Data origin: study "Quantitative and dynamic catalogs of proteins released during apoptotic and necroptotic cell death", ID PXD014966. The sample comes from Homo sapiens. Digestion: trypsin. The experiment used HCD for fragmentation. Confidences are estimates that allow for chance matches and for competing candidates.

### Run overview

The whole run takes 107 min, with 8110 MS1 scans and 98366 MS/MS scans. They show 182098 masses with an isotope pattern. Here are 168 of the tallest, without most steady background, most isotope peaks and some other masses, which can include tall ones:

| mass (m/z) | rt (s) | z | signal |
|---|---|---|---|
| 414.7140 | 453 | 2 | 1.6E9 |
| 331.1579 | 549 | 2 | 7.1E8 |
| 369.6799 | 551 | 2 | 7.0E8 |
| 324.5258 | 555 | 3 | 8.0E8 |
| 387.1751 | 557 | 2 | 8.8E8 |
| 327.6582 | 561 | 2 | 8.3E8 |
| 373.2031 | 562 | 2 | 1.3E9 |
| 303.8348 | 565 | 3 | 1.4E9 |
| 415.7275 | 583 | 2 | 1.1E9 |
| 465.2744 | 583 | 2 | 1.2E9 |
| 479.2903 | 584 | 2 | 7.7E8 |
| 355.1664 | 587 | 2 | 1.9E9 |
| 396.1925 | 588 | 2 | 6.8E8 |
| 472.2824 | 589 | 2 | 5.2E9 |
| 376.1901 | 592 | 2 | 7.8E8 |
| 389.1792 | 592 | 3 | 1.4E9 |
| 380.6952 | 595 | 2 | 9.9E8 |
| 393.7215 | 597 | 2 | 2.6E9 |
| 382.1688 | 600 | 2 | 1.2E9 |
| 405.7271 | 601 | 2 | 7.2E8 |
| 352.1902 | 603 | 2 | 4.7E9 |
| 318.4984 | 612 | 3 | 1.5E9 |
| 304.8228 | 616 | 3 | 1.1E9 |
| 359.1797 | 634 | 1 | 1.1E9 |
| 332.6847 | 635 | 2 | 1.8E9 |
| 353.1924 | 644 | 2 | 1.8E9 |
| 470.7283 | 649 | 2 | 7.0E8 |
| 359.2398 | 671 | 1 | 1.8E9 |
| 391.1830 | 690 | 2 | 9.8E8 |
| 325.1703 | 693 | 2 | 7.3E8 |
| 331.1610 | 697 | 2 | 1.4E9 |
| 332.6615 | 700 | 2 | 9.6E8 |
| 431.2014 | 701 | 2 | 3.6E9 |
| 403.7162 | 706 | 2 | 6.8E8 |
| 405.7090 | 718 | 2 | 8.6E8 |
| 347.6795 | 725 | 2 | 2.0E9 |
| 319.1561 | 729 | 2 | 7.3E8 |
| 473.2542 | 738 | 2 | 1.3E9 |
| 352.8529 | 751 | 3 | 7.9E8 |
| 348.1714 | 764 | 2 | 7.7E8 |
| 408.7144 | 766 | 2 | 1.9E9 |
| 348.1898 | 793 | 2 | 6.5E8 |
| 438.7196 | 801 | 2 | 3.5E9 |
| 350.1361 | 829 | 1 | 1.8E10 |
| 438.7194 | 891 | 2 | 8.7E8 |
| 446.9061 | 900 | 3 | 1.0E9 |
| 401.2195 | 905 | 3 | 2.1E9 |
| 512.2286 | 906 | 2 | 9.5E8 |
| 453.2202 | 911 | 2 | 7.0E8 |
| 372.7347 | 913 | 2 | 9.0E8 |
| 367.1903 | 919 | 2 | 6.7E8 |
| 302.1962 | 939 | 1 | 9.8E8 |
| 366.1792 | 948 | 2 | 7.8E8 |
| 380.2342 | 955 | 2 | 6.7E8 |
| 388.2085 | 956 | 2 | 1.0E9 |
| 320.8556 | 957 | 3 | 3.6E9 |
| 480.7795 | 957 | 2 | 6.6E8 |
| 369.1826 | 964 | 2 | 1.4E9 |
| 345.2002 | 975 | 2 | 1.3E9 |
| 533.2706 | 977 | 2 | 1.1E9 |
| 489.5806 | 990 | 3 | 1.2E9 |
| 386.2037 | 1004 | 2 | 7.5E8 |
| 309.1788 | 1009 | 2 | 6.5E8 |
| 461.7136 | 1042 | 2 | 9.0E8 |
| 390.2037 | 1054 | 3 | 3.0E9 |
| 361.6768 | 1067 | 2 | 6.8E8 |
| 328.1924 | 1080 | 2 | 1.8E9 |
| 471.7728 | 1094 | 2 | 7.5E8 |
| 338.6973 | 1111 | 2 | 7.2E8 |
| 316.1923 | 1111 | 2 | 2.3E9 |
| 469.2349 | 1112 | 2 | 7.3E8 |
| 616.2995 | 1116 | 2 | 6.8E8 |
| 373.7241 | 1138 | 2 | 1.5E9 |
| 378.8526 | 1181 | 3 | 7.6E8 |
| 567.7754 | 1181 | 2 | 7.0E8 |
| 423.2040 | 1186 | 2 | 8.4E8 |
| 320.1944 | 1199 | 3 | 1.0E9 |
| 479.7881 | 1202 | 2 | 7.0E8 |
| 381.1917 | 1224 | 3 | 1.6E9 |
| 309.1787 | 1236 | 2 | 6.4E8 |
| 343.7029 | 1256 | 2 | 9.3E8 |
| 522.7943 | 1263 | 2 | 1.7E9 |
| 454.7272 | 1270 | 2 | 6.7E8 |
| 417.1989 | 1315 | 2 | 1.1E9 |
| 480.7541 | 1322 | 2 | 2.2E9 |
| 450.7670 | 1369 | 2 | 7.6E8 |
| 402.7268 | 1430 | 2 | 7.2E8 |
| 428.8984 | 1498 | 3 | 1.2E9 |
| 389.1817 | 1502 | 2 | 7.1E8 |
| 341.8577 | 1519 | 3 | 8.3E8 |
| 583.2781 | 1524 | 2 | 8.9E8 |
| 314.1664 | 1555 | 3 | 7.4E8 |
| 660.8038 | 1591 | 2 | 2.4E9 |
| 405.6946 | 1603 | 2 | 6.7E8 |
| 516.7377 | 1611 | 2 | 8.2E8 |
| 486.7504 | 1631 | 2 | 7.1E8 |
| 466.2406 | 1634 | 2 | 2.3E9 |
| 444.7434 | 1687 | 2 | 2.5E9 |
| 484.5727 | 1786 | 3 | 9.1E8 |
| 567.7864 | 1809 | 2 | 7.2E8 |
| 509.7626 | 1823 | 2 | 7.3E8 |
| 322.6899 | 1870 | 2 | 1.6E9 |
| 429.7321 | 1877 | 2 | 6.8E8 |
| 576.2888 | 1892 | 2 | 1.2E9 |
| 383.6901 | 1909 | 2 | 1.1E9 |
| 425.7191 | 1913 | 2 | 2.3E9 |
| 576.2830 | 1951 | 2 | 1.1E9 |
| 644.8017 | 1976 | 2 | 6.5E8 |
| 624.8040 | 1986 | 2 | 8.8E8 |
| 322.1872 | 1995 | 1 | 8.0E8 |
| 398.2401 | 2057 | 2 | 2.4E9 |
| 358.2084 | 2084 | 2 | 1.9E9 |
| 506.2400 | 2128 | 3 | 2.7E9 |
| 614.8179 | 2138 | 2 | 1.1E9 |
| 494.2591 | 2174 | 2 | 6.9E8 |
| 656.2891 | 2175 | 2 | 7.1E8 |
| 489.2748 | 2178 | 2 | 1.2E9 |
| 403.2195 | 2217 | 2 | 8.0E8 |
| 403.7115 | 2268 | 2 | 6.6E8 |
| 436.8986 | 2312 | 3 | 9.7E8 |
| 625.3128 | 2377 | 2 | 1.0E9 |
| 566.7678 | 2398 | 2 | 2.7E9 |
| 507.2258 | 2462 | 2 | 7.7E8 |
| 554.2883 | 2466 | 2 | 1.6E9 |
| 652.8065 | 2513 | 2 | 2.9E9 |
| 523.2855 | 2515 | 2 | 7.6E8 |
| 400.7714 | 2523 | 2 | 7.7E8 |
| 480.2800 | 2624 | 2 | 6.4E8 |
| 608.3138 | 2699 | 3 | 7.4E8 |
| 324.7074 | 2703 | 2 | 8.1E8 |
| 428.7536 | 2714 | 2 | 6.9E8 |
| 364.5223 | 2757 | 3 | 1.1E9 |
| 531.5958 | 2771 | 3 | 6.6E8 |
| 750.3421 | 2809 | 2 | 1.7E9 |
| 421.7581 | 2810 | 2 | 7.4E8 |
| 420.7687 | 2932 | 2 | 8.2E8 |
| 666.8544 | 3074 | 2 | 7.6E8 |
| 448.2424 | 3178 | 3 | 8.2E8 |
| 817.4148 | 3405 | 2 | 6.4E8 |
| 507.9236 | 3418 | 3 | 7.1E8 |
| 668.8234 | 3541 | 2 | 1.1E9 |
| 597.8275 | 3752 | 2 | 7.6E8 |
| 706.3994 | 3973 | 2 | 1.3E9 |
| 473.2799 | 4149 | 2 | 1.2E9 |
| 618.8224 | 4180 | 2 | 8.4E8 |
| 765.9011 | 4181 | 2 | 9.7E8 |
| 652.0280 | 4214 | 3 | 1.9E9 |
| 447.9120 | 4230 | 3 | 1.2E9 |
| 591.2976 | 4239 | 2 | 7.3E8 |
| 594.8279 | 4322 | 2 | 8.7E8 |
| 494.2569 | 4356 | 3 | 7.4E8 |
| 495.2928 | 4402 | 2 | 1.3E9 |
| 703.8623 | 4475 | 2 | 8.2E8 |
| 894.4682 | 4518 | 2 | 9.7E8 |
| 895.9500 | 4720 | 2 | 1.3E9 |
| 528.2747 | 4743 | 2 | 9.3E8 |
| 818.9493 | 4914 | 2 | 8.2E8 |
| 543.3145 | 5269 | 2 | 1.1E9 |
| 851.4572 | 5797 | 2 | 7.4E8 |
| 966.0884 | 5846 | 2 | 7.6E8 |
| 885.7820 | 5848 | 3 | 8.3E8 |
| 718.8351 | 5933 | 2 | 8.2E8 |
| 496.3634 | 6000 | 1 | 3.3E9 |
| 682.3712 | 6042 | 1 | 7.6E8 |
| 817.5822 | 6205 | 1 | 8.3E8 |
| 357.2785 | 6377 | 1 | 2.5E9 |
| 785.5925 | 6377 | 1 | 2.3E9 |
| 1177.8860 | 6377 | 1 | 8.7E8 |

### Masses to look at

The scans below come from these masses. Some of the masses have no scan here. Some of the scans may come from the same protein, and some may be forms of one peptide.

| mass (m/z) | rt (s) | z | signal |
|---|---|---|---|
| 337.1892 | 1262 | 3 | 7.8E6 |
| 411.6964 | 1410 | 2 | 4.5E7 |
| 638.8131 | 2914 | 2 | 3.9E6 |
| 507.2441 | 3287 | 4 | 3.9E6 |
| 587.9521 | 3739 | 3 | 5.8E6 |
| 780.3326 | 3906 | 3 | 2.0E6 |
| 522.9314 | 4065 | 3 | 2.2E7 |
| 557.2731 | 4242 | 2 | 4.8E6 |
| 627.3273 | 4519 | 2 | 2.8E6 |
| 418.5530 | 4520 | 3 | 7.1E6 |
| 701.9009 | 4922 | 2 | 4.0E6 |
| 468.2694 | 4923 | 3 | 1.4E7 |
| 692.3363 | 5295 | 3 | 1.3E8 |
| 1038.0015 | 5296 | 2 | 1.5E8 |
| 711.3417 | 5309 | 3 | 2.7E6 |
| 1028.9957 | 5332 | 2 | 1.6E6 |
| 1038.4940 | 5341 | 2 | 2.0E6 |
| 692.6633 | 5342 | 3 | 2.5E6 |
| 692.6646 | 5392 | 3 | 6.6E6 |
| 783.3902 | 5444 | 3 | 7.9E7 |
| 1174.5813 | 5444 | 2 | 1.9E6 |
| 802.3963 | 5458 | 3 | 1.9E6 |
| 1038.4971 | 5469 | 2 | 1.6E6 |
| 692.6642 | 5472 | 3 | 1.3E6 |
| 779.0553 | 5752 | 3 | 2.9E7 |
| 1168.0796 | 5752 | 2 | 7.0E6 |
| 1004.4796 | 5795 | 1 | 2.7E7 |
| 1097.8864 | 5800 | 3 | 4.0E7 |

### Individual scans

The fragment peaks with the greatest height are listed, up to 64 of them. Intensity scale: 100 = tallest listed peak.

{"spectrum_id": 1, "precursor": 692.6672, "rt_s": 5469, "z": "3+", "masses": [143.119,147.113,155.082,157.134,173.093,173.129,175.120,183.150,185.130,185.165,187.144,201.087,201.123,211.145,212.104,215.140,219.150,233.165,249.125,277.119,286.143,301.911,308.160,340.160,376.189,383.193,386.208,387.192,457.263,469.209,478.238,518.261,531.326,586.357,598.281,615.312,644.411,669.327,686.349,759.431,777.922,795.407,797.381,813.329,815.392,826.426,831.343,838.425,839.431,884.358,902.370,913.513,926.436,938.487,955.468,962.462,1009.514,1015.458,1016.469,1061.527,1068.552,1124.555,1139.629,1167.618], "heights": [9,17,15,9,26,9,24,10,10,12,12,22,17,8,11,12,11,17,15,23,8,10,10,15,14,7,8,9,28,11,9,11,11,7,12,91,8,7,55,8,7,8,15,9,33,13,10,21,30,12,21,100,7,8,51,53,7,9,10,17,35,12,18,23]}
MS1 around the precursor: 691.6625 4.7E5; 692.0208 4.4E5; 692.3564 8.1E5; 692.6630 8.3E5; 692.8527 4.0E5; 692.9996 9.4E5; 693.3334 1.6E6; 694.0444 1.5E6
Explained peaks: 147.113 (y1 +K) | 518.261 (y4 +NQE) | 615.312 (y5 +P) | 308.160 (y5^2+) | 686.349 (y6 +A) | 815.392 (y7 +E) | 962.462 (y8 +F) | 1061.527 (y9 +V) | 201.087 (b2 +AE) | 831.343 (b8) | 902.370 (b9 +A) | 1015.458 (b10 +L) | 386.208 (y3-H2O) | 387.192 (y3-NH3) | 598.281 (y5-NH3) | 669.327 (y6-NH3) | 797.381 (y7-H2O) | 813.329 (b8-H2O) | 884.358 (b9-H2O) | 173.093 (a2) | 340.160 (internal-PNQ) | 376.189 (internal-VFE) | 469.209 (internal-PNQE) | 1016.469 (b10 iso1)
Rank 1: AEDN(deam)ADTLALVFEAPNQEK
ID confidence: very likely, 90%

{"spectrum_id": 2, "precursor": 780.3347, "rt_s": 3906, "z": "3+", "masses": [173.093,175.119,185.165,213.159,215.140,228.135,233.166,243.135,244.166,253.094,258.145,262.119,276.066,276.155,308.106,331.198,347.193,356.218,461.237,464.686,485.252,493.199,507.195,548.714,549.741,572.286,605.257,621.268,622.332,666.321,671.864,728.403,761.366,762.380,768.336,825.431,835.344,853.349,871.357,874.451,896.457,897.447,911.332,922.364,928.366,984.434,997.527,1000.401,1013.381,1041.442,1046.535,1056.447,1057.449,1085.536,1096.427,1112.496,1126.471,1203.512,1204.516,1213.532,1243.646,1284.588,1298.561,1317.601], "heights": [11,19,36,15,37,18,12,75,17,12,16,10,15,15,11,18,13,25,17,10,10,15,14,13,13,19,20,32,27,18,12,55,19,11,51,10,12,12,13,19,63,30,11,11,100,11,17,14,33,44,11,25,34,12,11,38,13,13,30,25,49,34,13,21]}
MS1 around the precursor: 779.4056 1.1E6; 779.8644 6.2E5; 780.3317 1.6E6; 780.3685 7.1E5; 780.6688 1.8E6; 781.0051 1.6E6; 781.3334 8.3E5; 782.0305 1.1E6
Explained peaks: 276.155 (y2 +EK) | 347.193 (y3 +A) | 461.237 (y4 +N) | 621.268 (y5 +C(cam)) | 768.336 (y6 +F) | 928.366 (y7 +C(cam)) | 464.686 (y7^2+) | 1041.442 (y8 +L) | 1112.496 (y9 +A) | 1213.532 (y10 +T) | 1056.447 (y17^2+) | 228.135 (b2 +IN) | 853.349 (b7) | 1013.381 (b8 +C(cam)) | 507.195 (b8^2+) | 1126.471 (b9 +I) | 1298.561 (b11 +TA) | 258.145 (y2-H2O) | 911.332 (y7-NH3) | 835.344 (b7-H2O) | 605.257 (b10-H2O^2+)
Rank 1: INM(ox)PHEDC(cam)ITALC(cam)FC(cam)NAEK
ID confidence: near certain, 99%
Further peaks fit a co-eluting peptide: DHFGLEGDEESTM(ox)LEDSVSPK [z=3] - 244.166 (y2) | 253.094 (b2) | 331.198 (y3) | 761.366 (y7) | 871.357 (b8) | 874.451 (y8) | 1000.401 (b9)

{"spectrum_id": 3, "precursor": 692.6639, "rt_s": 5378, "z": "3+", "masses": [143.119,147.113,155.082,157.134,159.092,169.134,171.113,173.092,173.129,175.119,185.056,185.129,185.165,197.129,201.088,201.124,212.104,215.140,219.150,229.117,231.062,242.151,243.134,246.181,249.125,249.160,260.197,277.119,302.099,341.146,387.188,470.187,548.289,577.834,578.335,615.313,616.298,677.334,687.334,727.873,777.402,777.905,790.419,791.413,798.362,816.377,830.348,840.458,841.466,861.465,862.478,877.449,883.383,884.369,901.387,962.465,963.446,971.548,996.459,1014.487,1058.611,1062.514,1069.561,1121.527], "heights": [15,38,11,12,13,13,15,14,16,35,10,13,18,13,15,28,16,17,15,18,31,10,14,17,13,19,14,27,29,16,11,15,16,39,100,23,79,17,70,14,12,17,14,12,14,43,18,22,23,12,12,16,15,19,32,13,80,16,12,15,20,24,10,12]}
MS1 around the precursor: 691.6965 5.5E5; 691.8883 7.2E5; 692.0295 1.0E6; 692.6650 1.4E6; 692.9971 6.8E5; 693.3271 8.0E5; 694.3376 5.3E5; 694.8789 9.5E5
Explained peaks: 147.113 (y1 +K) | 616.298 (y5) | 687.334 (y6 +A) | 816.377 (y7 +E) | 963.446 (y8 +F) | 1062.514 (y9 +V) | 201.088 (b2 +AE) | 830.348 (b8) | 901.387 (b9 +A) | 1014.487 (b10 +L) | 387.188 (y3-NH3) | 798.362 (y7-H2O) | 615.313 (y11-NH3^2+) | 883.383 (b9-H2O) | 884.369 (b9-NH3) | 996.459 (b10-H2O) | 173.092 (a2) | 341.146 (internal-PN(deam)Q) | 470.187 (internal-PN(deam)QE)
Rank 1: AEDNADTLALVFEAPN(deam)QEK
ID confidence: likely, 80%
Other candidates: AEDNADTLALVFEAPNQ(deam)EK - long shot, 20%
The site of the modification is ambiguous.

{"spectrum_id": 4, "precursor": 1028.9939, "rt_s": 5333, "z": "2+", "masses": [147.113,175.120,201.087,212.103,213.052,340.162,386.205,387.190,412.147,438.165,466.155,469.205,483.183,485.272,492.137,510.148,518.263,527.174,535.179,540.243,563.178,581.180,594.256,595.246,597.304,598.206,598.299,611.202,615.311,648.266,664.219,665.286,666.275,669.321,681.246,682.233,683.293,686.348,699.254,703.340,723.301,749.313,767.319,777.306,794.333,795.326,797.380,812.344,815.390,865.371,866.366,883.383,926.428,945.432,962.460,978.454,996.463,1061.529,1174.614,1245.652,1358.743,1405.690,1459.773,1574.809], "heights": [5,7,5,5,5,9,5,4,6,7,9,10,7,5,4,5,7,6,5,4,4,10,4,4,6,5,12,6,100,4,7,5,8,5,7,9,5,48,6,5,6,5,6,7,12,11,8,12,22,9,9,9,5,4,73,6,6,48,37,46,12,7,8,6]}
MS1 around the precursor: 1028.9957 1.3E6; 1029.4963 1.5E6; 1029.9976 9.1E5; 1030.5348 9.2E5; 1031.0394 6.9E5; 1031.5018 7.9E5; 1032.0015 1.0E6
Compared with scan 1, the neutral mass is about 19.01 Da lighter. The peaks in common include that scan's b2, y1, y4, y5, y6, y7, y8 and y9. Shifted by that mass: scan 1's b8 to 812.344, b9 to 883.383, b10 to 996.463.
Explained peaks: 147.113 (y1 +K) | 518.263 (y4 +NQE) | 615.311 (y5 +P) | 686.348 (y6 +A) | 815.390 (y7 +E) | 962.460 (y8 +F) | 1061.529 (y9 +V) | 1174.614 (y10 +L) | 1245.652 (y11 +A) | 1358.743 (y12 +L) | 1459.773 (y13 +T) | 1574.809 (y14 +D) | 201.087 (b2 +AE) | 412.147 (b4 +D(-h2o)N) | 483.183 (b5 +A) | 598.206 (b6 +D) | 699.254 (b7 +T) | 812.344 (b8 +L) | 883.383 (b9 +A) | 996.463 (b10 +L) | 386.205 (y3-H2O) | 387.190 (y3-NH3) | 597.304 (y5-H2O) | 669.321 (y6-NH3) | 797.380 (y7-H2O) | 945.432 (y8-NH3) | 466.155 (b5-NH3) | 581.180 (b6-NH3) | 681.246 (b7-H2O) | 682.233 (b7-NH3) | 794.333 (b8-H2O) | 795.326 (b8-NH3) | 865.371 (b9-H2O) | 978.454 (b10-H2O) | 212.103 (internal-PN) | 340.162 (internal-PNQ) | 469.205 (internal-PNQE)
Rank 1: AED(-h2o)NADTLALVFEAPNQEK
ID confidence: very likely, 85%

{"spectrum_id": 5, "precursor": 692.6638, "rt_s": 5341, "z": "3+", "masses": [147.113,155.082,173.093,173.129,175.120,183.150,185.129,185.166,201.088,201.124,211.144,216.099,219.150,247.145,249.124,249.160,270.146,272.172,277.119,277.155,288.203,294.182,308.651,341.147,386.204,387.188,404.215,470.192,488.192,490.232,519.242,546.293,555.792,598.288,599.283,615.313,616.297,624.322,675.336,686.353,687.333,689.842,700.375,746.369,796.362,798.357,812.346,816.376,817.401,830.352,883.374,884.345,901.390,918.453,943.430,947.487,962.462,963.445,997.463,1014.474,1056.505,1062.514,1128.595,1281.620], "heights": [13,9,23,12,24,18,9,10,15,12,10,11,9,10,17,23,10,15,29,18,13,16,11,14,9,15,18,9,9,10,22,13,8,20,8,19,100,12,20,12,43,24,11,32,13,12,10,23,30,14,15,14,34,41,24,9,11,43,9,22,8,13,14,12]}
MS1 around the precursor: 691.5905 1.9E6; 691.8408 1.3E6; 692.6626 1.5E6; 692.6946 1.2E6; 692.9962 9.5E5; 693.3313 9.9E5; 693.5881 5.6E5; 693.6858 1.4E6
Explained peaks: 147.113 (y1 +K) | 404.215 (y3 +QE) | 519.242 (y4 +N(deam)) | 616.297 (y5 +P) | 308.651 (y5^2+) | 687.333 (y6 +A) | 816.376 (y7 +E) | 963.445 (y8 +F) | 1062.514 (y9 +V) | 201.088 (b2 +AE) | 830.352 (b8) | 901.390 (b9 +A) | 1014.474 (b10 +L) | 386.204 (y3-H2O) | 387.188 (y3-NH3) | 598.288 (y5-H2O) | 615.313 (y11-NH3^2+) | 812.346 (b8-H2O) | 883.374 (b9-H2O) | 173.093 (a2) | 185.129 (internal-LA) | 219.150 (internal-VF-CO) | 247.145 (internal-VF) | 249.124 (internal-FE-CO) | 277.119 (internal-FE) | 341.147 (internal-PN(deam)Q) | 470.192 (internal-PN(deam)QE)
Rank 1: AEDNADTLALVFEAPN(deam)QEK
ID confidence: near certain, 99%

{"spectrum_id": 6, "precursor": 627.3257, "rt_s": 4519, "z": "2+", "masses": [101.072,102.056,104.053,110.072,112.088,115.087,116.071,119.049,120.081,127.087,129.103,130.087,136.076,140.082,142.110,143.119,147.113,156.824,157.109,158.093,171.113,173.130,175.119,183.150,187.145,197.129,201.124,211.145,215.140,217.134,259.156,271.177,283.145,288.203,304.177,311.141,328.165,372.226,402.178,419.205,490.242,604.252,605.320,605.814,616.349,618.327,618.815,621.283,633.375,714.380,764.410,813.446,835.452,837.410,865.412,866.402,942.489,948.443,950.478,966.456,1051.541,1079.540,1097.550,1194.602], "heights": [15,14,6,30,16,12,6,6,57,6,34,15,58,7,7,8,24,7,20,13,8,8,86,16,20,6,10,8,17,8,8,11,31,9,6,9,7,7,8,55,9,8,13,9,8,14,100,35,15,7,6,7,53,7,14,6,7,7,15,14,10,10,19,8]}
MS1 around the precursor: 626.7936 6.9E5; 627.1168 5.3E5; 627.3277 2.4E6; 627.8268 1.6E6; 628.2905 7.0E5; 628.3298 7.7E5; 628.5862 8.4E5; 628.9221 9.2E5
Explained peaks: 175.119 (y1 +R) | 288.203 (y2 +L) | 633.375 (y5 +PFT) | 764.410 (y6 +M) | 835.452 (y7 +A) | 950.478 (y8 +D) | 1097.550 (y9 +F) | 304.177 (b2 +RF) | 419.205 (b3 +D) | 490.242 (b4 +A) | 621.283 (b5 +M) | 311.141 (b5^2+) | 865.412 (b7 +PF) | 966.456 (b8 +T) | 1079.540 (b9 +L) | 157.109 (y1-H2O) | 158.093 (y1-NH3) | 271.177 (y2-NH3) | 372.226 (y3-NH3) | 616.349 (y5-NH3) | 402.178 (b3-NH3) | 604.252 (b5-NH3) | 948.443 (b8-H2O) | 837.410 (a7) | 1051.541 (a9) | 618.327 (prec-H2O^2+) | 618.815 (prec-NH3^2+) | 187.145 (internal-TL-CO) | 197.129 (internal-TL-H2O) | 215.140 (internal-TL) | 104.053 (Imm-M) | 112.088 (Imm-R-NH3) | 120.081 (Imm-F)
Rank 1: RFDAMPFTLR
ID confidence: near certain, 99%

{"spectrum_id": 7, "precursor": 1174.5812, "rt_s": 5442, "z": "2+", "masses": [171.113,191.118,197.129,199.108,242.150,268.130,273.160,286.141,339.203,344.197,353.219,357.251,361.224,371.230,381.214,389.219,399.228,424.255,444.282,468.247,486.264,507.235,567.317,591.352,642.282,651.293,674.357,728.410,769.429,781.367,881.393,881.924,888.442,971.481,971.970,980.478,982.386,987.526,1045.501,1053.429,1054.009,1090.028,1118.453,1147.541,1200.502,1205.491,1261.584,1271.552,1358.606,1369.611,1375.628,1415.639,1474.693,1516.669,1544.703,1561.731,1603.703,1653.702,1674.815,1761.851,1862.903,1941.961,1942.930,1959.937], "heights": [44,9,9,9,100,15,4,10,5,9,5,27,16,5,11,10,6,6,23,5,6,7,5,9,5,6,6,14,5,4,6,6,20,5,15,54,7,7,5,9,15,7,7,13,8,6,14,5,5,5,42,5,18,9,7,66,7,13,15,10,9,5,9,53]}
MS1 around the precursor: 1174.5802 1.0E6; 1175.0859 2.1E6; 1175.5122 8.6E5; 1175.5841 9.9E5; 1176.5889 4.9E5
Explained peaks: 357.251 (y3 +PLK) | 444.282 (y4 +S) | 591.352 (y5 +F) | 728.410 (y6 +H) | 888.442 (y7 +C(cam)) | 1147.541 (y9 +C(cam)V) | 1261.584 (y10 +N) | 1375.628 (y11 +N) | 1474.693 (y12 +V) | 1561.731 (y13 +S) | 781.367 (y13^2+) | 1674.815 (y14 +I) | 1761.851 (y15 +S) | 1862.903 (y16 +T) | 1959.937 (y17 +P) | 980.478 (y17^2+) | 1054.009 (y18^2+ +F) | 171.113 (b2 +GI) | 242.150 (b3 +A) | 389.219 (b4 +F) | 674.357 (b7 +PTS) | 1358.606 (y11-NH3) | 1544.703 (y13-NH3) | 1942.930 (y17-NH3) | 971.970 (y17-NH3^2+) | 1045.501 (y18-NH3^2+) | 769.429 (b8-H2O) | 361.224 (a4) | 199.108 (internal-PT) | 268.130 (internal-PTS-H2O) | 286.141 (internal-PTS)
Rank 1: GIAFPTSISVNNC(cam)VC(cam)HFSPLK
ID confidence: near certain, 99%
Further peaks fit a co-eluting peptide: QTFTGHESDINAIC(cam)FFPNGNAFATGSDDATC(cam)R [z=3] - 507.235 (y4) | 982.386 (y9) | 1053.429 (y10) | 1200.502 (y11) | 1653.702 (y16)

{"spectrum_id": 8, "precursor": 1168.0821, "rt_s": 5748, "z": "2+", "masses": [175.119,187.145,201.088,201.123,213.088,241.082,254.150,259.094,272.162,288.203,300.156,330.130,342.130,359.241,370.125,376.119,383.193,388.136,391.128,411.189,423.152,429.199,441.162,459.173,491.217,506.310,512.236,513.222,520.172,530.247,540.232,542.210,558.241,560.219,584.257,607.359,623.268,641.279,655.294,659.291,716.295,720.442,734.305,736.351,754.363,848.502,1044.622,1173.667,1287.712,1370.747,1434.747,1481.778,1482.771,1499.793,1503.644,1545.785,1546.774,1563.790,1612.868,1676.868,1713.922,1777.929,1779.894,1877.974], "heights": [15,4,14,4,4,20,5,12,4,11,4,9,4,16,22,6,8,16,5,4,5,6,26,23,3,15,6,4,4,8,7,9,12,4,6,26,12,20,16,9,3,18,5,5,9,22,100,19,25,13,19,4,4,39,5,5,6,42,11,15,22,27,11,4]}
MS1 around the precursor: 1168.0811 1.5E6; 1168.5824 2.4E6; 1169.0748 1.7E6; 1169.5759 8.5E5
Explained peaks: 175.119 (y1 +R) | 288.203 (y2 +L) | 359.241 (y3 +A) | 506.310 (y4 +F) | 607.359 (y5 +T) | 720.442 (y6 +L) | 848.502 (y7 +Q) | 1044.622 (y9 +PV) | 1173.667 (y10 +E) | 1287.712 (y11 +N) | 1434.747 (y12 +M(ox)) | 1563.790 (y13 +E) | 1676.868 (y14 +I) | 1777.929 (y15 +T) | 259.094 (b2 +EE) | 388.136 (b3 +E) | 459.173 (b4 +A) | 558.241 (b5 +V) | 659.291 (b6 +T) | 1370.747 (y12-CH4SO) | 1499.793 (y13-CH4SO) | 1545.785 (y13-H2O) | 1546.774 (y13-NH3) | 1612.868 (y14-CH4SO) | 1713.922 (y15-CH4SO) | 241.082 (b2-H2O) | 370.125 (b3-H2O) | 441.162 (b4-H2O) | 540.232 (b5-H2O) | 641.279 (b6-H2O) | 754.363 (b7-H2O) | 530.247 (a5) | 201.088 (internal-EA) | 201.123 (internal-VT) | 254.150 (internal-AVT-H2O) | 272.162 (internal-AVT) | 300.156 (internal-EAV) | 330.130 (internal-EEA) | 391.128 (internal-EM(ox)N) | 429.199 (internal-EEAV) | 491.217 (internal-TIEM(ox)) | 520.172 (internal-EM(ox)NE)
Rank 1: EEEAVTIEM(ox)NEPVQLTFALR
ID confidence: near certain, 99%

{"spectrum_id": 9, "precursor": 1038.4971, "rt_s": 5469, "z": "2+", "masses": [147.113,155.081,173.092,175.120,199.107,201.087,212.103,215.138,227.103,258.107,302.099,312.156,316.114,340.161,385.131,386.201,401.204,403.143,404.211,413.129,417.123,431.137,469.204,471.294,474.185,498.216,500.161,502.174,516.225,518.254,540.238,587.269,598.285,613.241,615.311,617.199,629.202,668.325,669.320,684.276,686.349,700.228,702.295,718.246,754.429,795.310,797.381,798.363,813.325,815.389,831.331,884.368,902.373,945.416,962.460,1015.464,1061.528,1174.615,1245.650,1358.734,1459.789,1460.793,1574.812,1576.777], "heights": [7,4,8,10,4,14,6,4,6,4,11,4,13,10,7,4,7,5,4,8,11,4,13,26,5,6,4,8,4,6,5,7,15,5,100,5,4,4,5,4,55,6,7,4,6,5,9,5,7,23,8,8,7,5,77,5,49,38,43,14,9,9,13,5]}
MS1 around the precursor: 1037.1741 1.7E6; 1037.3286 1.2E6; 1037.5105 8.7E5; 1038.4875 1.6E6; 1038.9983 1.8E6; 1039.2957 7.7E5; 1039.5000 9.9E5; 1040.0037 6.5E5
Same neutral mass as scan 1, in a different charge state and at about the same time. Shared peaks include scan 1's b10, y1, y4, y5, y6, y7, y8 and y9.
Explained peaks: 147.113 (y1 +K) | 404.211 (y3 +QE) | 518.254 (y4 +N) | 615.311 (y5 +P) | 686.349 (y6 +A) | 815.389 (y7 +E) | 962.460 (y8 +F) | 1061.528 (y9 +V) | 1174.615 (y10 +L) | 1245.650 (y11 +A) | 1358.734 (y12 +L) | 1459.789 (y13 +T) | 1574.812 (y14 +D) | 201.087 (b2 +AE) | 316.114 (b3 +D) | 431.137 (b4 +N(deam)) | 502.174 (b5 +A) | 617.199 (b6 +D) | 718.246 (b7 +T) | 831.331 (b8 +L) | 902.373 (b9 +A) | 1015.464 (b10 +L) | 386.201 (y3-H2O) | 598.285 (y5-NH3) | 669.320 (y6-NH3) | 797.381 (y7-H2O) | 798.363 (y7-NH3) | 413.129 (b4-H2O) | 813.325 (b8-H2O) | 884.368 (b9-H2O) | 173.092 (a2) | 474.185 (a5) | 212.103 (internal-PN) | 215.138 (internal-TL) | 258.107 (internal-QE) | 302.099 (internal-DN(deam)A) | 340.161 (internal-PNQ) | 401.204 (internal-ADTL) | 417.123 (internal-DN(deam)AD) | 469.204 (internal-PNQE) | 1460.793 (y13 iso1)
Rank 1: AEDN(deam)ADTLALVFEAPNQEK
ID confidence: near certain, 99%

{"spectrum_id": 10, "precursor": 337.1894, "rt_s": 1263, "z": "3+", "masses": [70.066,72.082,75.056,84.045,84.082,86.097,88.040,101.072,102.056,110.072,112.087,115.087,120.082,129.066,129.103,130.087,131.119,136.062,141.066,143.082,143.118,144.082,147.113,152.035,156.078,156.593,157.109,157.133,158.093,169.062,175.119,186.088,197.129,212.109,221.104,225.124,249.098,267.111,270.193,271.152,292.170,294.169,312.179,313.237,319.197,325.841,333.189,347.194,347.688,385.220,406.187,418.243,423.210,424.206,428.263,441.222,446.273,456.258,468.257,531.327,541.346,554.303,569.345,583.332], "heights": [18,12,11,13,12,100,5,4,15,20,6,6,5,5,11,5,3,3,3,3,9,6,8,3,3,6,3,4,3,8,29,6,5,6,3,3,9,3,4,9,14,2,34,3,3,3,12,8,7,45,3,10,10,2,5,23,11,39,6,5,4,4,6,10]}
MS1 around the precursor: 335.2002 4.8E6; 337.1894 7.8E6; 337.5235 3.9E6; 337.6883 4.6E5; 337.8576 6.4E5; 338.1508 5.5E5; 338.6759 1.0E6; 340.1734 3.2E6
Explained peaks: 175.119 (y1 +R) | 312.179 (y2 +H) | 156.593 (y2^2+) | 441.222 (y3 +E) | 554.303 (y4 +L) | 270.193 (b2 +RL) | 385.220 (b3 +D) | 456.258 (b4 +A) | 569.345 (b5 +L) | 157.109 (y1-H2O) | 158.093 (y1-NH3) | 294.169 (y2-H2O) | 423.210 (y3-H2O) | 212.109 (y3-H2O^2+) | 428.263 (a4) | 541.346 (a5) | 249.098 (internal-EH-H2O) | 267.111 (internal-EH) | 84.045 (Imm-E-H2O) | 86.097 (Imm-L/I) | 88.040 (Imm-D) | 102.056 (Imm-E) | 110.072 (Imm-H) | 112.087 (Imm-R-NH3)
Rank 1: RLDALEHR
ID confidence: near certain, 99%

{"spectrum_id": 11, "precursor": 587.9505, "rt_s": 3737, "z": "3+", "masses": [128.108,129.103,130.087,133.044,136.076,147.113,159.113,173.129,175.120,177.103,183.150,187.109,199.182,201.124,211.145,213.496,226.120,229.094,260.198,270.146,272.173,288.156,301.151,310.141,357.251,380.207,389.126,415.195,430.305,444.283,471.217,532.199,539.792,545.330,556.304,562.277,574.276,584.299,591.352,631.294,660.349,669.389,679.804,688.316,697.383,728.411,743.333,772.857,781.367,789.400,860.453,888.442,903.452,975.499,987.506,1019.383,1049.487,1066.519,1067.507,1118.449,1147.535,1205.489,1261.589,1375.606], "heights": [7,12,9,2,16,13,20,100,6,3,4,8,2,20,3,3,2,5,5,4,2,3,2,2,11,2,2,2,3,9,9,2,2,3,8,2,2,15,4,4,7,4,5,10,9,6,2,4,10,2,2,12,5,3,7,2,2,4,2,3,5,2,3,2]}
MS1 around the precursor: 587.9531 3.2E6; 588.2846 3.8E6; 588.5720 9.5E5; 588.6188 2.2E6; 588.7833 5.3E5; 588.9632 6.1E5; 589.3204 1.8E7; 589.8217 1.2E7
Against scan 7, the neutral mass is about 586.32 Da lighter. Shared peaks include scan 7's y3, y4, y5, y6, y7, y9, y10 and y13^2+.
Explained peaks: 147.113 (y1 +K) | 260.198 (y2 +L) | 357.251 (y3 +P) | 444.283 (y4 +S) | 591.352 (y5 +F) | 728.411 (y6 +H) | 888.442 (y7 +C(cam)) | 987.506 (y8 +V) | 1147.535 (y9 +C(cam)) | 574.276 (y9^2+) | 1261.589 (y10 +N) | 631.294 (y10^2+) | 688.316 (y11^2+ +N) | 781.367 (y13^2+ +SV) | 201.124 (b2 +SI) | 288.156 (b3 +S) | 129.103 (y1-H2O) | 130.087 (y1-NH3) | 679.804 (y11-NH3^2+) | 772.857 (y13-NH3^2+) | 270.146 (b3-H2O) | 173.129 (a2) | 159.113 (internal-SV-CO) | 183.150 (internal-PL-CO) | 187.109 (internal-SV) | 211.145 (internal-PL) | 229.094 (internal-NN) | 301.151 (internal-SVN) | 389.126 (internal-NNC(cam)) | 415.195 (internal-SVNN) | 532.199 (internal-C(cam)HFS) | 133.044 (Imm-C(cam))
Rank 1: SISVNNC(cam)VC(cam)HFSPLK
ID confidence: near certain, 99%

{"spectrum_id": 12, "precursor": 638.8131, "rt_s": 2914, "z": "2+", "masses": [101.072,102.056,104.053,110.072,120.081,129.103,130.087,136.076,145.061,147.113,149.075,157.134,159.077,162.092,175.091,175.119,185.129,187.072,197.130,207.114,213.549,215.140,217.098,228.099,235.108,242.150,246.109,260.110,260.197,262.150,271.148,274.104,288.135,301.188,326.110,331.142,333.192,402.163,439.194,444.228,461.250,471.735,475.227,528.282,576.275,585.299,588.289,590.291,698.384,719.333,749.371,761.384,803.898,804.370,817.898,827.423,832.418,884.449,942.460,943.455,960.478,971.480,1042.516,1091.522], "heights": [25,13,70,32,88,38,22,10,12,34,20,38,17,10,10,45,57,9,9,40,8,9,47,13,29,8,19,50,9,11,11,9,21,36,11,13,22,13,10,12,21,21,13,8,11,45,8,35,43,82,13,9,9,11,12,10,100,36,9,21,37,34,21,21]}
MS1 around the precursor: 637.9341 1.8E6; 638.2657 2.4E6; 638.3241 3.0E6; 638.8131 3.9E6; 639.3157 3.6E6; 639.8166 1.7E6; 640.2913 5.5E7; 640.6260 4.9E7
Explained peaks: 147.113 (y1 +K) | 260.197 (y2 +I) | 528.282 (y5 +N(-nh3)GN) | 585.299 (y6 +G) | 698.384 (y7 +L) | 827.423 (y8 +E) | 884.449 (y9 +G) | 971.480 (y10 +S) | 1042.516 (y11 +A) | 235.108 (b2 +FS) | 129.103 (y1-H2O) | 130.087 (y1-NH3) | 217.098 (b2-H2O) | 288.135 (b3-H2O) | 207.114 (a2) | 228.099 (internal-SAS-H2O) | 246.109 (internal-SAS) | 274.104 (internal-SGE) | 326.110 (internal-GN(-nh3)GN) | 102.056 (Imm-E) | 120.081 (Imm-F)
Rank 1: FSASGELGN(-nh3)GNIK
ID confidence: long shot, 35%
Other candidates: FSASGELGNGN(-nh3)IK - long shot, 35%
The site of the modification is ambiguous.

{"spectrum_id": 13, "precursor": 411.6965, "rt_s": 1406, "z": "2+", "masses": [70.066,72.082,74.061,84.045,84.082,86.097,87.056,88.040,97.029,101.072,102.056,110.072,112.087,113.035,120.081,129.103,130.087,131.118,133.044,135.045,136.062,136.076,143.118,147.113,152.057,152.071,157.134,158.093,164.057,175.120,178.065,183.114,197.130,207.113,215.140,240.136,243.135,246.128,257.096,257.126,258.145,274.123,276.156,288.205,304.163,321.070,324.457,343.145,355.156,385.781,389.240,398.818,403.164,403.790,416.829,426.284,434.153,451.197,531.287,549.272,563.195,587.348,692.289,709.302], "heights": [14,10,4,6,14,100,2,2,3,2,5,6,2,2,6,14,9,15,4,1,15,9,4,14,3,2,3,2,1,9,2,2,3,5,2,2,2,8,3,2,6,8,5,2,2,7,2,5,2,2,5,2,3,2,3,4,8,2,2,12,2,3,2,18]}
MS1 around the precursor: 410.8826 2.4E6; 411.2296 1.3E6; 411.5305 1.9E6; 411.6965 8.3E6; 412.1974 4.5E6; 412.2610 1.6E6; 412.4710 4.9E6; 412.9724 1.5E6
Explained peaks: no assignments
Rank 1: no confident match

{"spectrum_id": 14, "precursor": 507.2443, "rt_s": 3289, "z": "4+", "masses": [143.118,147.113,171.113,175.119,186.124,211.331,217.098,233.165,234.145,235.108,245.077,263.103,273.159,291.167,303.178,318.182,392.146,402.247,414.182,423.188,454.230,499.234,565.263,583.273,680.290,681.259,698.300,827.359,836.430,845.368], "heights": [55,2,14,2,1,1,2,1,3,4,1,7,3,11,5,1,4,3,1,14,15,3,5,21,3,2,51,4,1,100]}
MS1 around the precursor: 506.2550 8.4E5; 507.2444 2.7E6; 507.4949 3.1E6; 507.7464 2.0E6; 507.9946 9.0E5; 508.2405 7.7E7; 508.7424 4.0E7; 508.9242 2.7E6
Explained peaks: 175.119 (y1 +R) | 303.178 (y3 +GA) | 402.247 (y4 +V) | 836.430 (y8) | 499.234 (b13^3+) | 186.124 (a2)
Rank 1: NVHM(ox)NDNVLHSAFEVGAR
ID confidence: very likely, 90%
Further peaks fit a co-eluting peptide: GLFDEYGSK [z=2] - 147.113 (y1) | 171.113 (b2) | 234.145 (y2) | 291.167 (y3) | 318.182 (b3) | 454.230 (y4) | 583.273 (y5) | 698.300 (y6) | 845.368 (y7)

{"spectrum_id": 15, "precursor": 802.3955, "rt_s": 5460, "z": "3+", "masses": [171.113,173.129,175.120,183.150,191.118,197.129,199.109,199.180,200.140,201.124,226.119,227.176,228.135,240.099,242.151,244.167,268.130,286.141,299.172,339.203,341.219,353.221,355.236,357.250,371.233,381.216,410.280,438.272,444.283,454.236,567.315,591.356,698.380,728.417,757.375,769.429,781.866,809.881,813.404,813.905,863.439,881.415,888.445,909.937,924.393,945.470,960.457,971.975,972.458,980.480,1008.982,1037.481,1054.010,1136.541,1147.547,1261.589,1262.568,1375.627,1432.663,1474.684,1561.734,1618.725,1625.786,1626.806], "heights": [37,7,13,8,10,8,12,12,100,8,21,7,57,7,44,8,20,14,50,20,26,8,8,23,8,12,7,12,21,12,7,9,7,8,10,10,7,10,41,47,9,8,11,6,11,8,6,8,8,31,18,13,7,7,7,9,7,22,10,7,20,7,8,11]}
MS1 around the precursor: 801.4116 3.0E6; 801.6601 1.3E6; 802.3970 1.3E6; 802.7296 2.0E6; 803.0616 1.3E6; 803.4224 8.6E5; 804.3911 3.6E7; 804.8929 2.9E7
Explained peaks: no assignments
Rank 1: unknown

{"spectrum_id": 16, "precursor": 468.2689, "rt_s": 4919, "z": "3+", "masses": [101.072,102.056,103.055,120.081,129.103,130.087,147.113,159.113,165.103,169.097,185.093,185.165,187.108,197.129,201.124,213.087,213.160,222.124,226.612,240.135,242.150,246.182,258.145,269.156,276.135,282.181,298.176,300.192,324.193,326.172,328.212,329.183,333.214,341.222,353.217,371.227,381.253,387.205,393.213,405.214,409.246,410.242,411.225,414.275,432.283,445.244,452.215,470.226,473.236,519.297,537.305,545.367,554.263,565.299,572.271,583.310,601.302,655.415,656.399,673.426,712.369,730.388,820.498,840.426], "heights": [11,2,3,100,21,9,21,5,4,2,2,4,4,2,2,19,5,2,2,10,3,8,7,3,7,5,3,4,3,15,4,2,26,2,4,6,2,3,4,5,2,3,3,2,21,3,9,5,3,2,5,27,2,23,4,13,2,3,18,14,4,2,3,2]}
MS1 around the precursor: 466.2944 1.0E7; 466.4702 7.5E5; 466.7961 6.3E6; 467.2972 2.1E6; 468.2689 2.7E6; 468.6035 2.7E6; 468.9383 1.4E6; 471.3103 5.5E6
Explained peaks: 147.113 (y1 +K) | 246.182 (y2 +V) | 333.214 (y3 +S) | 432.283 (y4 +V) | 545.367 (y5 +L) | 673.426 (y6 +Q) | 820.498 (y7 +F) | 258.145 (b2 +EK) | 470.226 (b4 +PD) | 583.310 (b5 +I) | 129.103 (y1-H2O) | 130.087 (y1-NH3) | 414.275 (y4-H2O) | 655.415 (y6-H2O) | 656.399 (y6-NH3) | 328.212 (y6-H2O^2+) | 240.135 (b2-H2O) | 169.097 (b3-H2O^2+) | 452.215 (b4-H2O) | 226.612 (b4-H2O^2+) | 565.299 (b5-H2O) | 712.369 (b6-H2O) | 840.426 (b7-H2O) | 102.056 (a1) | 159.113 (internal-VS-CO) | 185.093 (internal-PD-CO) | 185.165 (internal-LV-CO) | 187.108 (internal-VS) | 213.087 (internal-PD) | 213.160 (internal-LV) | 242.150 (internal-QL) | 276.135 (internal-FQ) | 282.181 (internal-LVS-H2O) | 300.192 (internal-LVS) | 326.172 (internal-PDI) | 341.222 (internal-QLV) | 601.302 (internal-PDIFQ) | 101.072 (Imm-Q) | 120.081 (Imm-F)
Rank 1: EKPDIFQLVSVK
ID confidence: near certain, 99%

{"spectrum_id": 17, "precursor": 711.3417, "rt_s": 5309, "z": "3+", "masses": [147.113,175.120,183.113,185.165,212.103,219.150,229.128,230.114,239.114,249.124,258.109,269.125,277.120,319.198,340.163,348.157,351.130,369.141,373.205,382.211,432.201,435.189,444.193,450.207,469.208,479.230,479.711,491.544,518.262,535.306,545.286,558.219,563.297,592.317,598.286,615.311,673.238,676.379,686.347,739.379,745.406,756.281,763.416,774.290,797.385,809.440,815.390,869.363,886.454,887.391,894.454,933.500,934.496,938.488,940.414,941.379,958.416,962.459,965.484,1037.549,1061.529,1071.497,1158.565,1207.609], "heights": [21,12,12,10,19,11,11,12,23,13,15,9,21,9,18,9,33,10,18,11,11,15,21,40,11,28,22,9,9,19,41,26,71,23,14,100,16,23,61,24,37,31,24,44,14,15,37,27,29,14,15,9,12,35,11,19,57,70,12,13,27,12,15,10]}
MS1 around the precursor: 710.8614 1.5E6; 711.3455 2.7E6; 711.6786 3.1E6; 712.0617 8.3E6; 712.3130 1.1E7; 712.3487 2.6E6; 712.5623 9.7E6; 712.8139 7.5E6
Explained peaks: 147.113 (y1 +K) | 518.262 (y4 +NQE) | 615.311 (y5 +P) | 686.347 (y6 +A) | 815.390 (y7 +E) | 962.459 (y8 +F) | 1061.529 (y9 +V) | 258.109 (b2 +(cam)-AE) | 558.219 (b5 +DNA) | 673.238 (b6 +D) | 774.290 (b7 +T) | 958.416 (b9 +LA) | 1071.497 (b10 +L) | 598.286 (y5-NH3) | 797.385 (y7-H2O) | 756.281 (b7-H2O) | 869.363 (b8-H2O) | 941.379 (b9-NH3) | 230.114 (a2) | 212.103 (internal-PN) | 249.124 (internal-FE-CO) | 277.120 (internal-FE) | 340.163 (internal-PNQ) | 348.157 (internal-FEA) | 469.208 (internal-PNQE)
Rank 1: (cam)-AEDNADTLALVFEAPNQEK
ID confidence: toss-up, 50%
Other candidates: AE(cam)DNADTLALVFEAPNQEK - long shot, 15%
The site of the modification is ambiguous.

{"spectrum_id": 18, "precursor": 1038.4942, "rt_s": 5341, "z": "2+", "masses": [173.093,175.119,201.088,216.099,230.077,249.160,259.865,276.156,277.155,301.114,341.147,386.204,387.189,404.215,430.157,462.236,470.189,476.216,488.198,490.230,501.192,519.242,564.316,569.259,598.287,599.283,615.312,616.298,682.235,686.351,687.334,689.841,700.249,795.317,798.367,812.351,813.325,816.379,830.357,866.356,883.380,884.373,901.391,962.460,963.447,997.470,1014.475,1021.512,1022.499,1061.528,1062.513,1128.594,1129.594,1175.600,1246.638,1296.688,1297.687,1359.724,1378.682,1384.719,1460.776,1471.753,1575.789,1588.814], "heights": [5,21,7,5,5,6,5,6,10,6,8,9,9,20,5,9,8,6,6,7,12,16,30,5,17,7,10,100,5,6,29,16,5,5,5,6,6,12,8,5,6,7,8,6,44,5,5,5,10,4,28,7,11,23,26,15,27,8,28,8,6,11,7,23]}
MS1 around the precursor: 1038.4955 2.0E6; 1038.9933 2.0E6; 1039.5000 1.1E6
Same neutral mass as scan 5, in a different charge state and at about the same time. Shared peaks include that scan's b10, y3, y4, y5, y6, y7, y8 and y9.
Explained peaks: 276.156 (y2 +EK) | 404.215 (y3 +Q) | 519.242 (y4 +N(deam)) | 616.298 (y5 +P) | 687.334 (y6 +A) | 816.379 (y7 +E) | 963.447 (y8 +F) | 1062.513 (y9 +V) | 1175.600 (y10 +L) | 1246.638 (y11 +A) | 1359.724 (y12 +L) | 1460.776 (y13 +T) | 1575.789 (y14 +D) | 201.088 (b2 +AE) | 430.157 (b4 +DN) | 501.192 (b5 +A) | 830.357 (b8 +DTL) | 901.391 (b9 +A) | 1014.475 (b10 +L) | 386.204 (y3-H2O) | 387.189 (y3-NH3) | 598.287 (y5-H2O) | 798.367 (y7-H2O) | 615.312 (y11-NH3^2+) | 700.249 (b7-NH3) | 812.351 (b8-H2O) | 813.325 (b8-NH3) | 883.380 (b9-H2O) | 884.373 (b9-NH3) | 173.093 (a2) | 230.077 (internal-DN) | 301.114 (internal-DNA) | 341.147 (internal-PN(deam)Q) | 470.189 (internal-PN(deam)QE)
Rank 1: AEDNADTLALVFEAPN(deam)QEK
ID confidence: near certain, 99%

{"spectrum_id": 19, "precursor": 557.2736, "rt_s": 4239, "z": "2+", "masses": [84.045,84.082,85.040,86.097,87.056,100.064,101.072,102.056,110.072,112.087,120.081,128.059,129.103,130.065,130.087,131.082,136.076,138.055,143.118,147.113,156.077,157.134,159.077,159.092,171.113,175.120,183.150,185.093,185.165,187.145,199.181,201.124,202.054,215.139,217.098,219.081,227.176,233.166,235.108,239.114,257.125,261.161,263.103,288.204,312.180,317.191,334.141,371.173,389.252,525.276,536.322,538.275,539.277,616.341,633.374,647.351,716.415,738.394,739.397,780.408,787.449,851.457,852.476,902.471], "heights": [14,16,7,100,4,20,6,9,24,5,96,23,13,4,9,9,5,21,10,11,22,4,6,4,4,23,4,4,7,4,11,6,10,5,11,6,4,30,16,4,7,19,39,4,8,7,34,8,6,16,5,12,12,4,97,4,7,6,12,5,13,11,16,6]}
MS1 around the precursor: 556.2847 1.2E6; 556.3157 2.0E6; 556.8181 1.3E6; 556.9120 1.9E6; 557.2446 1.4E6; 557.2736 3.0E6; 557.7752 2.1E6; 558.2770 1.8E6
Against scan 6, this peptide measures about 140.10 Da lighter. Recurring here: scan 6's y1, y2 and y5.
Explained peaks: 175.120 (y1 +R) | 288.204 (y2 +L) | 389.252 (y3 +T) | 536.322 (y4 +F) | 633.374 (y5 +P) | 317.191 (y5^2+) | 780.408 (y6 +M(ox)) | 263.103 (b2 +FD) | 334.141 (b3 +A) | 616.341 (y5-NH3) | 716.415 (y6-CH4SO) | 787.449 (y7-CH4SO) | 902.471 (y8-CH4SO) | 235.108 (a2) | 525.276 (prec-CH4SO^2+) | 187.145 (internal-TL-CO) | 215.139 (internal-TL) | 219.081 (internal-AM(ox)) | 86.097 (Imm-L/I) | 112.087 (Imm-R-NH3) | 120.081 (Imm-F)
Rank 1: FDAM(ox)PFTLR
ID confidence: near certain, 99%

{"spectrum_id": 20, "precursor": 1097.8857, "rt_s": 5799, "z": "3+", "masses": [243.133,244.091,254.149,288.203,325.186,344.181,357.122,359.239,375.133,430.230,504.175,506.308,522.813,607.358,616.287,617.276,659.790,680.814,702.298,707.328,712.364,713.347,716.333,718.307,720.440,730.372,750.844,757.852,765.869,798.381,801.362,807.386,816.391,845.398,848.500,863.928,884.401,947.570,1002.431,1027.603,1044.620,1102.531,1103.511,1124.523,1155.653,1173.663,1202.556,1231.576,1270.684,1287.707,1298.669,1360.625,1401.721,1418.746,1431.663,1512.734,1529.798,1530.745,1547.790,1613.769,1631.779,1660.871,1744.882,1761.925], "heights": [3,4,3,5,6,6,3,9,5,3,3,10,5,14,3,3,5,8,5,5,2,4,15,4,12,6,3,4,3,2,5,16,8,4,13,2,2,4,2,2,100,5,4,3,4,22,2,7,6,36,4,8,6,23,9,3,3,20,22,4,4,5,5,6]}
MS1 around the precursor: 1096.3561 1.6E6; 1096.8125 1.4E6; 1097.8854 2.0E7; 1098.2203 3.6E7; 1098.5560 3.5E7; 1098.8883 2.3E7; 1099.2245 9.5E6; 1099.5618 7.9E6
Against scan 8, this peptide measures about 956.49 Da heavier. The peaks in common include scan 8's y3, y4, y5, y6, y7, y9, y10 and y11.
Explained peaks: 288.203 (y2 +LR) | 359.239 (y3 +A) | 506.308 (y4 +F) | 607.358 (y5 +T) | 720.440 (y6 +L) | 848.500 (y7 +Q) | 947.570 (y8 +V) | 1044.620 (y9 +P) | 522.813 (y9^2+) | 1173.663 (y10 +E) | 1287.707 (y11 +N) | 1418.746 (y12 +M) | 1547.790 (y13 +E) | 1660.871 (y14 +I) | 1761.925 (y15 +T) | 430.230 (b4) | 730.372 (b7 +SNV) | 845.398 (b8 +D) | 1102.531 (b10 +KE) | 1231.576 (b11 +E) | 616.287 (b11^2+) | 1360.625 (b12 +E) | 680.814 (b12^2+) | 1431.663 (b13 +A) | 716.333 (b13^2+) | 765.869 (b14^2+ +V) | 1631.779 (b15 +T) | 816.391 (b15^2+) | 1124.523 (b20^2+) | 1027.603 (y9-NH3) | 1155.653 (y10-H2O) | 1270.684 (y11-NH3) | 1401.721 (y12-NH3) | 712.364 (b7-H2O) | 713.347 (b7-NH3) | 707.328 (b13-H2O^2+) | 1512.734 (b14-H2O) | 1613.769 (b15-H2O) | 807.386 (b15-H2O^2+) | 863.928 (b16-H2O^2+) | 243.133 (internal-IE) | 244.091 (internal-NE) | 325.186 (internal-PVQ) | 344.181 (internal-TIE) | 357.122 (internal-EMN-H2O) | 375.133 (internal-EMN) | 504.175 (internal-EMNE)
Rank 1: LSQTSNVDKEEEAVTIEMNEPVQLTFALR
ID confidence: near certain, 99%

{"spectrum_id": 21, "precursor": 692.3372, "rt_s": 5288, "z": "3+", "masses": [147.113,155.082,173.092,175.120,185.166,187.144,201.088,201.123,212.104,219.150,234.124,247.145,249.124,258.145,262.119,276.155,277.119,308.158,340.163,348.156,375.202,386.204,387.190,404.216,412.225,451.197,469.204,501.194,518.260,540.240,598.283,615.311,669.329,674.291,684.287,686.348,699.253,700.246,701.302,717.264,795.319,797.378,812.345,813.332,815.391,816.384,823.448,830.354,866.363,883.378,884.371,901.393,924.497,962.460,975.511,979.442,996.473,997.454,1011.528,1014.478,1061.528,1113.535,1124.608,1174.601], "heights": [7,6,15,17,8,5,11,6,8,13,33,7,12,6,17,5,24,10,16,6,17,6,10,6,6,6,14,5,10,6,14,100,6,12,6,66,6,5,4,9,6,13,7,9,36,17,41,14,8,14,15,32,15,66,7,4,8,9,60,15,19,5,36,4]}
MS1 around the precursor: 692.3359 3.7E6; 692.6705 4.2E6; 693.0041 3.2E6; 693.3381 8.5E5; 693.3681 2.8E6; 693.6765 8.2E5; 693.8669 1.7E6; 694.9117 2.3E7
Against scan 5, the neutral mass is about 0.98 Da lighter. The peaks in common include scan 5's b2, b8, b9, b10, y1 and y3. Shifted by that mass, divided by the ion's charge: scan 5's y4 to 518.260, y5 to 615.311, y5^2+ to 308.158, y6 to 686.348, y7 to 815.391.
Explained peaks: 147.113 (y1 +K) | 276.155 (y2 +E) | 404.216 (y3 +Q) | 518.260 (y4 +N) | 615.311 (y5 +P) | 308.158 (y5^2+) | 686.348 (y6 +A) | 815.391 (y7 +E) | 962.460 (y8 +F) | 1061.528 (y9 +V) | 1174.601 (y10 +L) | 201.088 (b2 +AE) | 501.194 (b5 +DNA) | 717.264 (b7 +DT) | 830.354 (b8 +L) | 901.393 (b9 +A) | 1014.478 (b10 +L) | 1113.535 (b11 +V) | 258.145 (y2-H2O) | 386.204 (y3-H2O) | 387.190 (y3-NH3) | 598.283 (y5-NH3) | 669.329 (y6-NH3) | 797.378 (y7-H2O) | 699.253 (b7-H2O) | 700.246 (b7-NH3) | 812.345 (b8-H2O) | 813.332 (b8-NH3) | 883.378 (b9-H2O) | 884.371 (b9-NH3) | 996.473 (b10-H2O) | 997.454 (b10-NH3) | 173.092 (a2) | 212.104 (internal-PN) | 219.150 (internal-VF-CO) | 247.145 (internal-VF) | 249.124 (internal-FE-CO) | 277.119 (internal-FE) | 340.163 (internal-PNQ) | 348.156 (internal-FEA) | 469.204 (internal-PNQE)
Rank 1: AEDNADTLALVFEAPNQEK
ID confidence: near certain, 99%

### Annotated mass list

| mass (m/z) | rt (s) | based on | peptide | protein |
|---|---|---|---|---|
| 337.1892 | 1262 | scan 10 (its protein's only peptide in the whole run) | RLDALEHR | MICALL1 (rests on one peptide) |
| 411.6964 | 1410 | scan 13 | unknown | - |
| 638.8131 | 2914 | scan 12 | FSASGELGN(-nh3)GNIK (only a guess) | PCNA, if the peptide is right |
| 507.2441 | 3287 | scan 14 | NVHM(ox)NDNVLHSAFEVGAR | GFUS |
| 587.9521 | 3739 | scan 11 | SISVNNC(cam)VC(cam)HFSPLK | PA2G4 |
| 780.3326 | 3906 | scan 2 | INM(ox)PHEDC(cam)ITALC(cam)FC(cam)NAEK | WDR75 |
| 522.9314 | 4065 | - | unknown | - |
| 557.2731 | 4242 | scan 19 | FDAM(ox)PFTLR | PA2G4 |
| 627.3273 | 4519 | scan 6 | RFDAMPFTLR | PA2G4 |
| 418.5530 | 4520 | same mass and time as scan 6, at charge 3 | RFDAMPFTLR | PA2G4 |
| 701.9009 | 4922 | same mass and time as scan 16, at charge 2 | EKPDIFQLVSVK | WDR75 |
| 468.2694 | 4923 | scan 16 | EKPDIFQLVSVK | WDR75 |
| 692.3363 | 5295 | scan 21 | AEDNADTLALVFEAPNQEK | PCNA |
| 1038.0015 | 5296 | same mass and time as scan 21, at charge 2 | AEDNADTLALVFEAPNQEK | PCNA |
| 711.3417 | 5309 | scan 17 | (cam)-AEDNADTLALVFEAPNQEK (only a guess) | PCNA, if the peptide is right |
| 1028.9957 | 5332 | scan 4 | AED(-h2o)NADTLALVFEAPNQEK | PCNA |
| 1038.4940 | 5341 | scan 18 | AEDNADTLALVFEAPN(deam)QEK | PCNA |
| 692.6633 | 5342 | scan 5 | AEDNADTLALVFEAPN(deam)QEK | PCNA |
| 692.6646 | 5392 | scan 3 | AEDNADTLALVFEAPN(deam)QEK (site uncertain) | PCNA |
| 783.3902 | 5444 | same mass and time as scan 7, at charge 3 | GIAFPTSISVNNC(cam)VC(cam)HFSPLK | PA2G4 |
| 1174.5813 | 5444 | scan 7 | GIAFPTSISVNNC(cam)VC(cam)HFSPLK | PA2G4 |
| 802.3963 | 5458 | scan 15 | unknown | - |
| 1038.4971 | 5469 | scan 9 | AEDN(deam)ADTLALVFEAPNQEK | PCNA |
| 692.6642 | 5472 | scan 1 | AEDN(deam)ADTLALVFEAPNQEK | PCNA |
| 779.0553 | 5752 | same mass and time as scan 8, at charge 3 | EEEAVTIEM(ox)NEPVQLTFALR | PCNA |
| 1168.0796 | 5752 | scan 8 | EEEAVTIEM(ox)NEPVQLTFALR | PCNA |
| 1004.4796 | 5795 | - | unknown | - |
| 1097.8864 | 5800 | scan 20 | LSQTSNVDKEEEAVTIEMNEPVQLTFALR | PCNA |

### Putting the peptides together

- Scans 1, 3, 4, 5, 8, 9, 18, 20 and 21: 3 peptides of Proliferating cell nuclear antigen (PCNA, P12004). These scans cover residues 92-110 and 182-210 of its 261 residues. Scans 12 and 17 may belong here too.
- Scans 2 and 16: 2 peptides of WD repeat-containing protein 75 (WDR75, Q8IWA0). These scans cover residues 122-133 and 437-455 of its 830 residues.
- Scans 6, 7, 11 and 19: 4 peptides of Proliferation-associated protein 2G4 (PA2G4, Q9UQ80). These scans cover residues 73-93 and 272-281 of its 394 residues.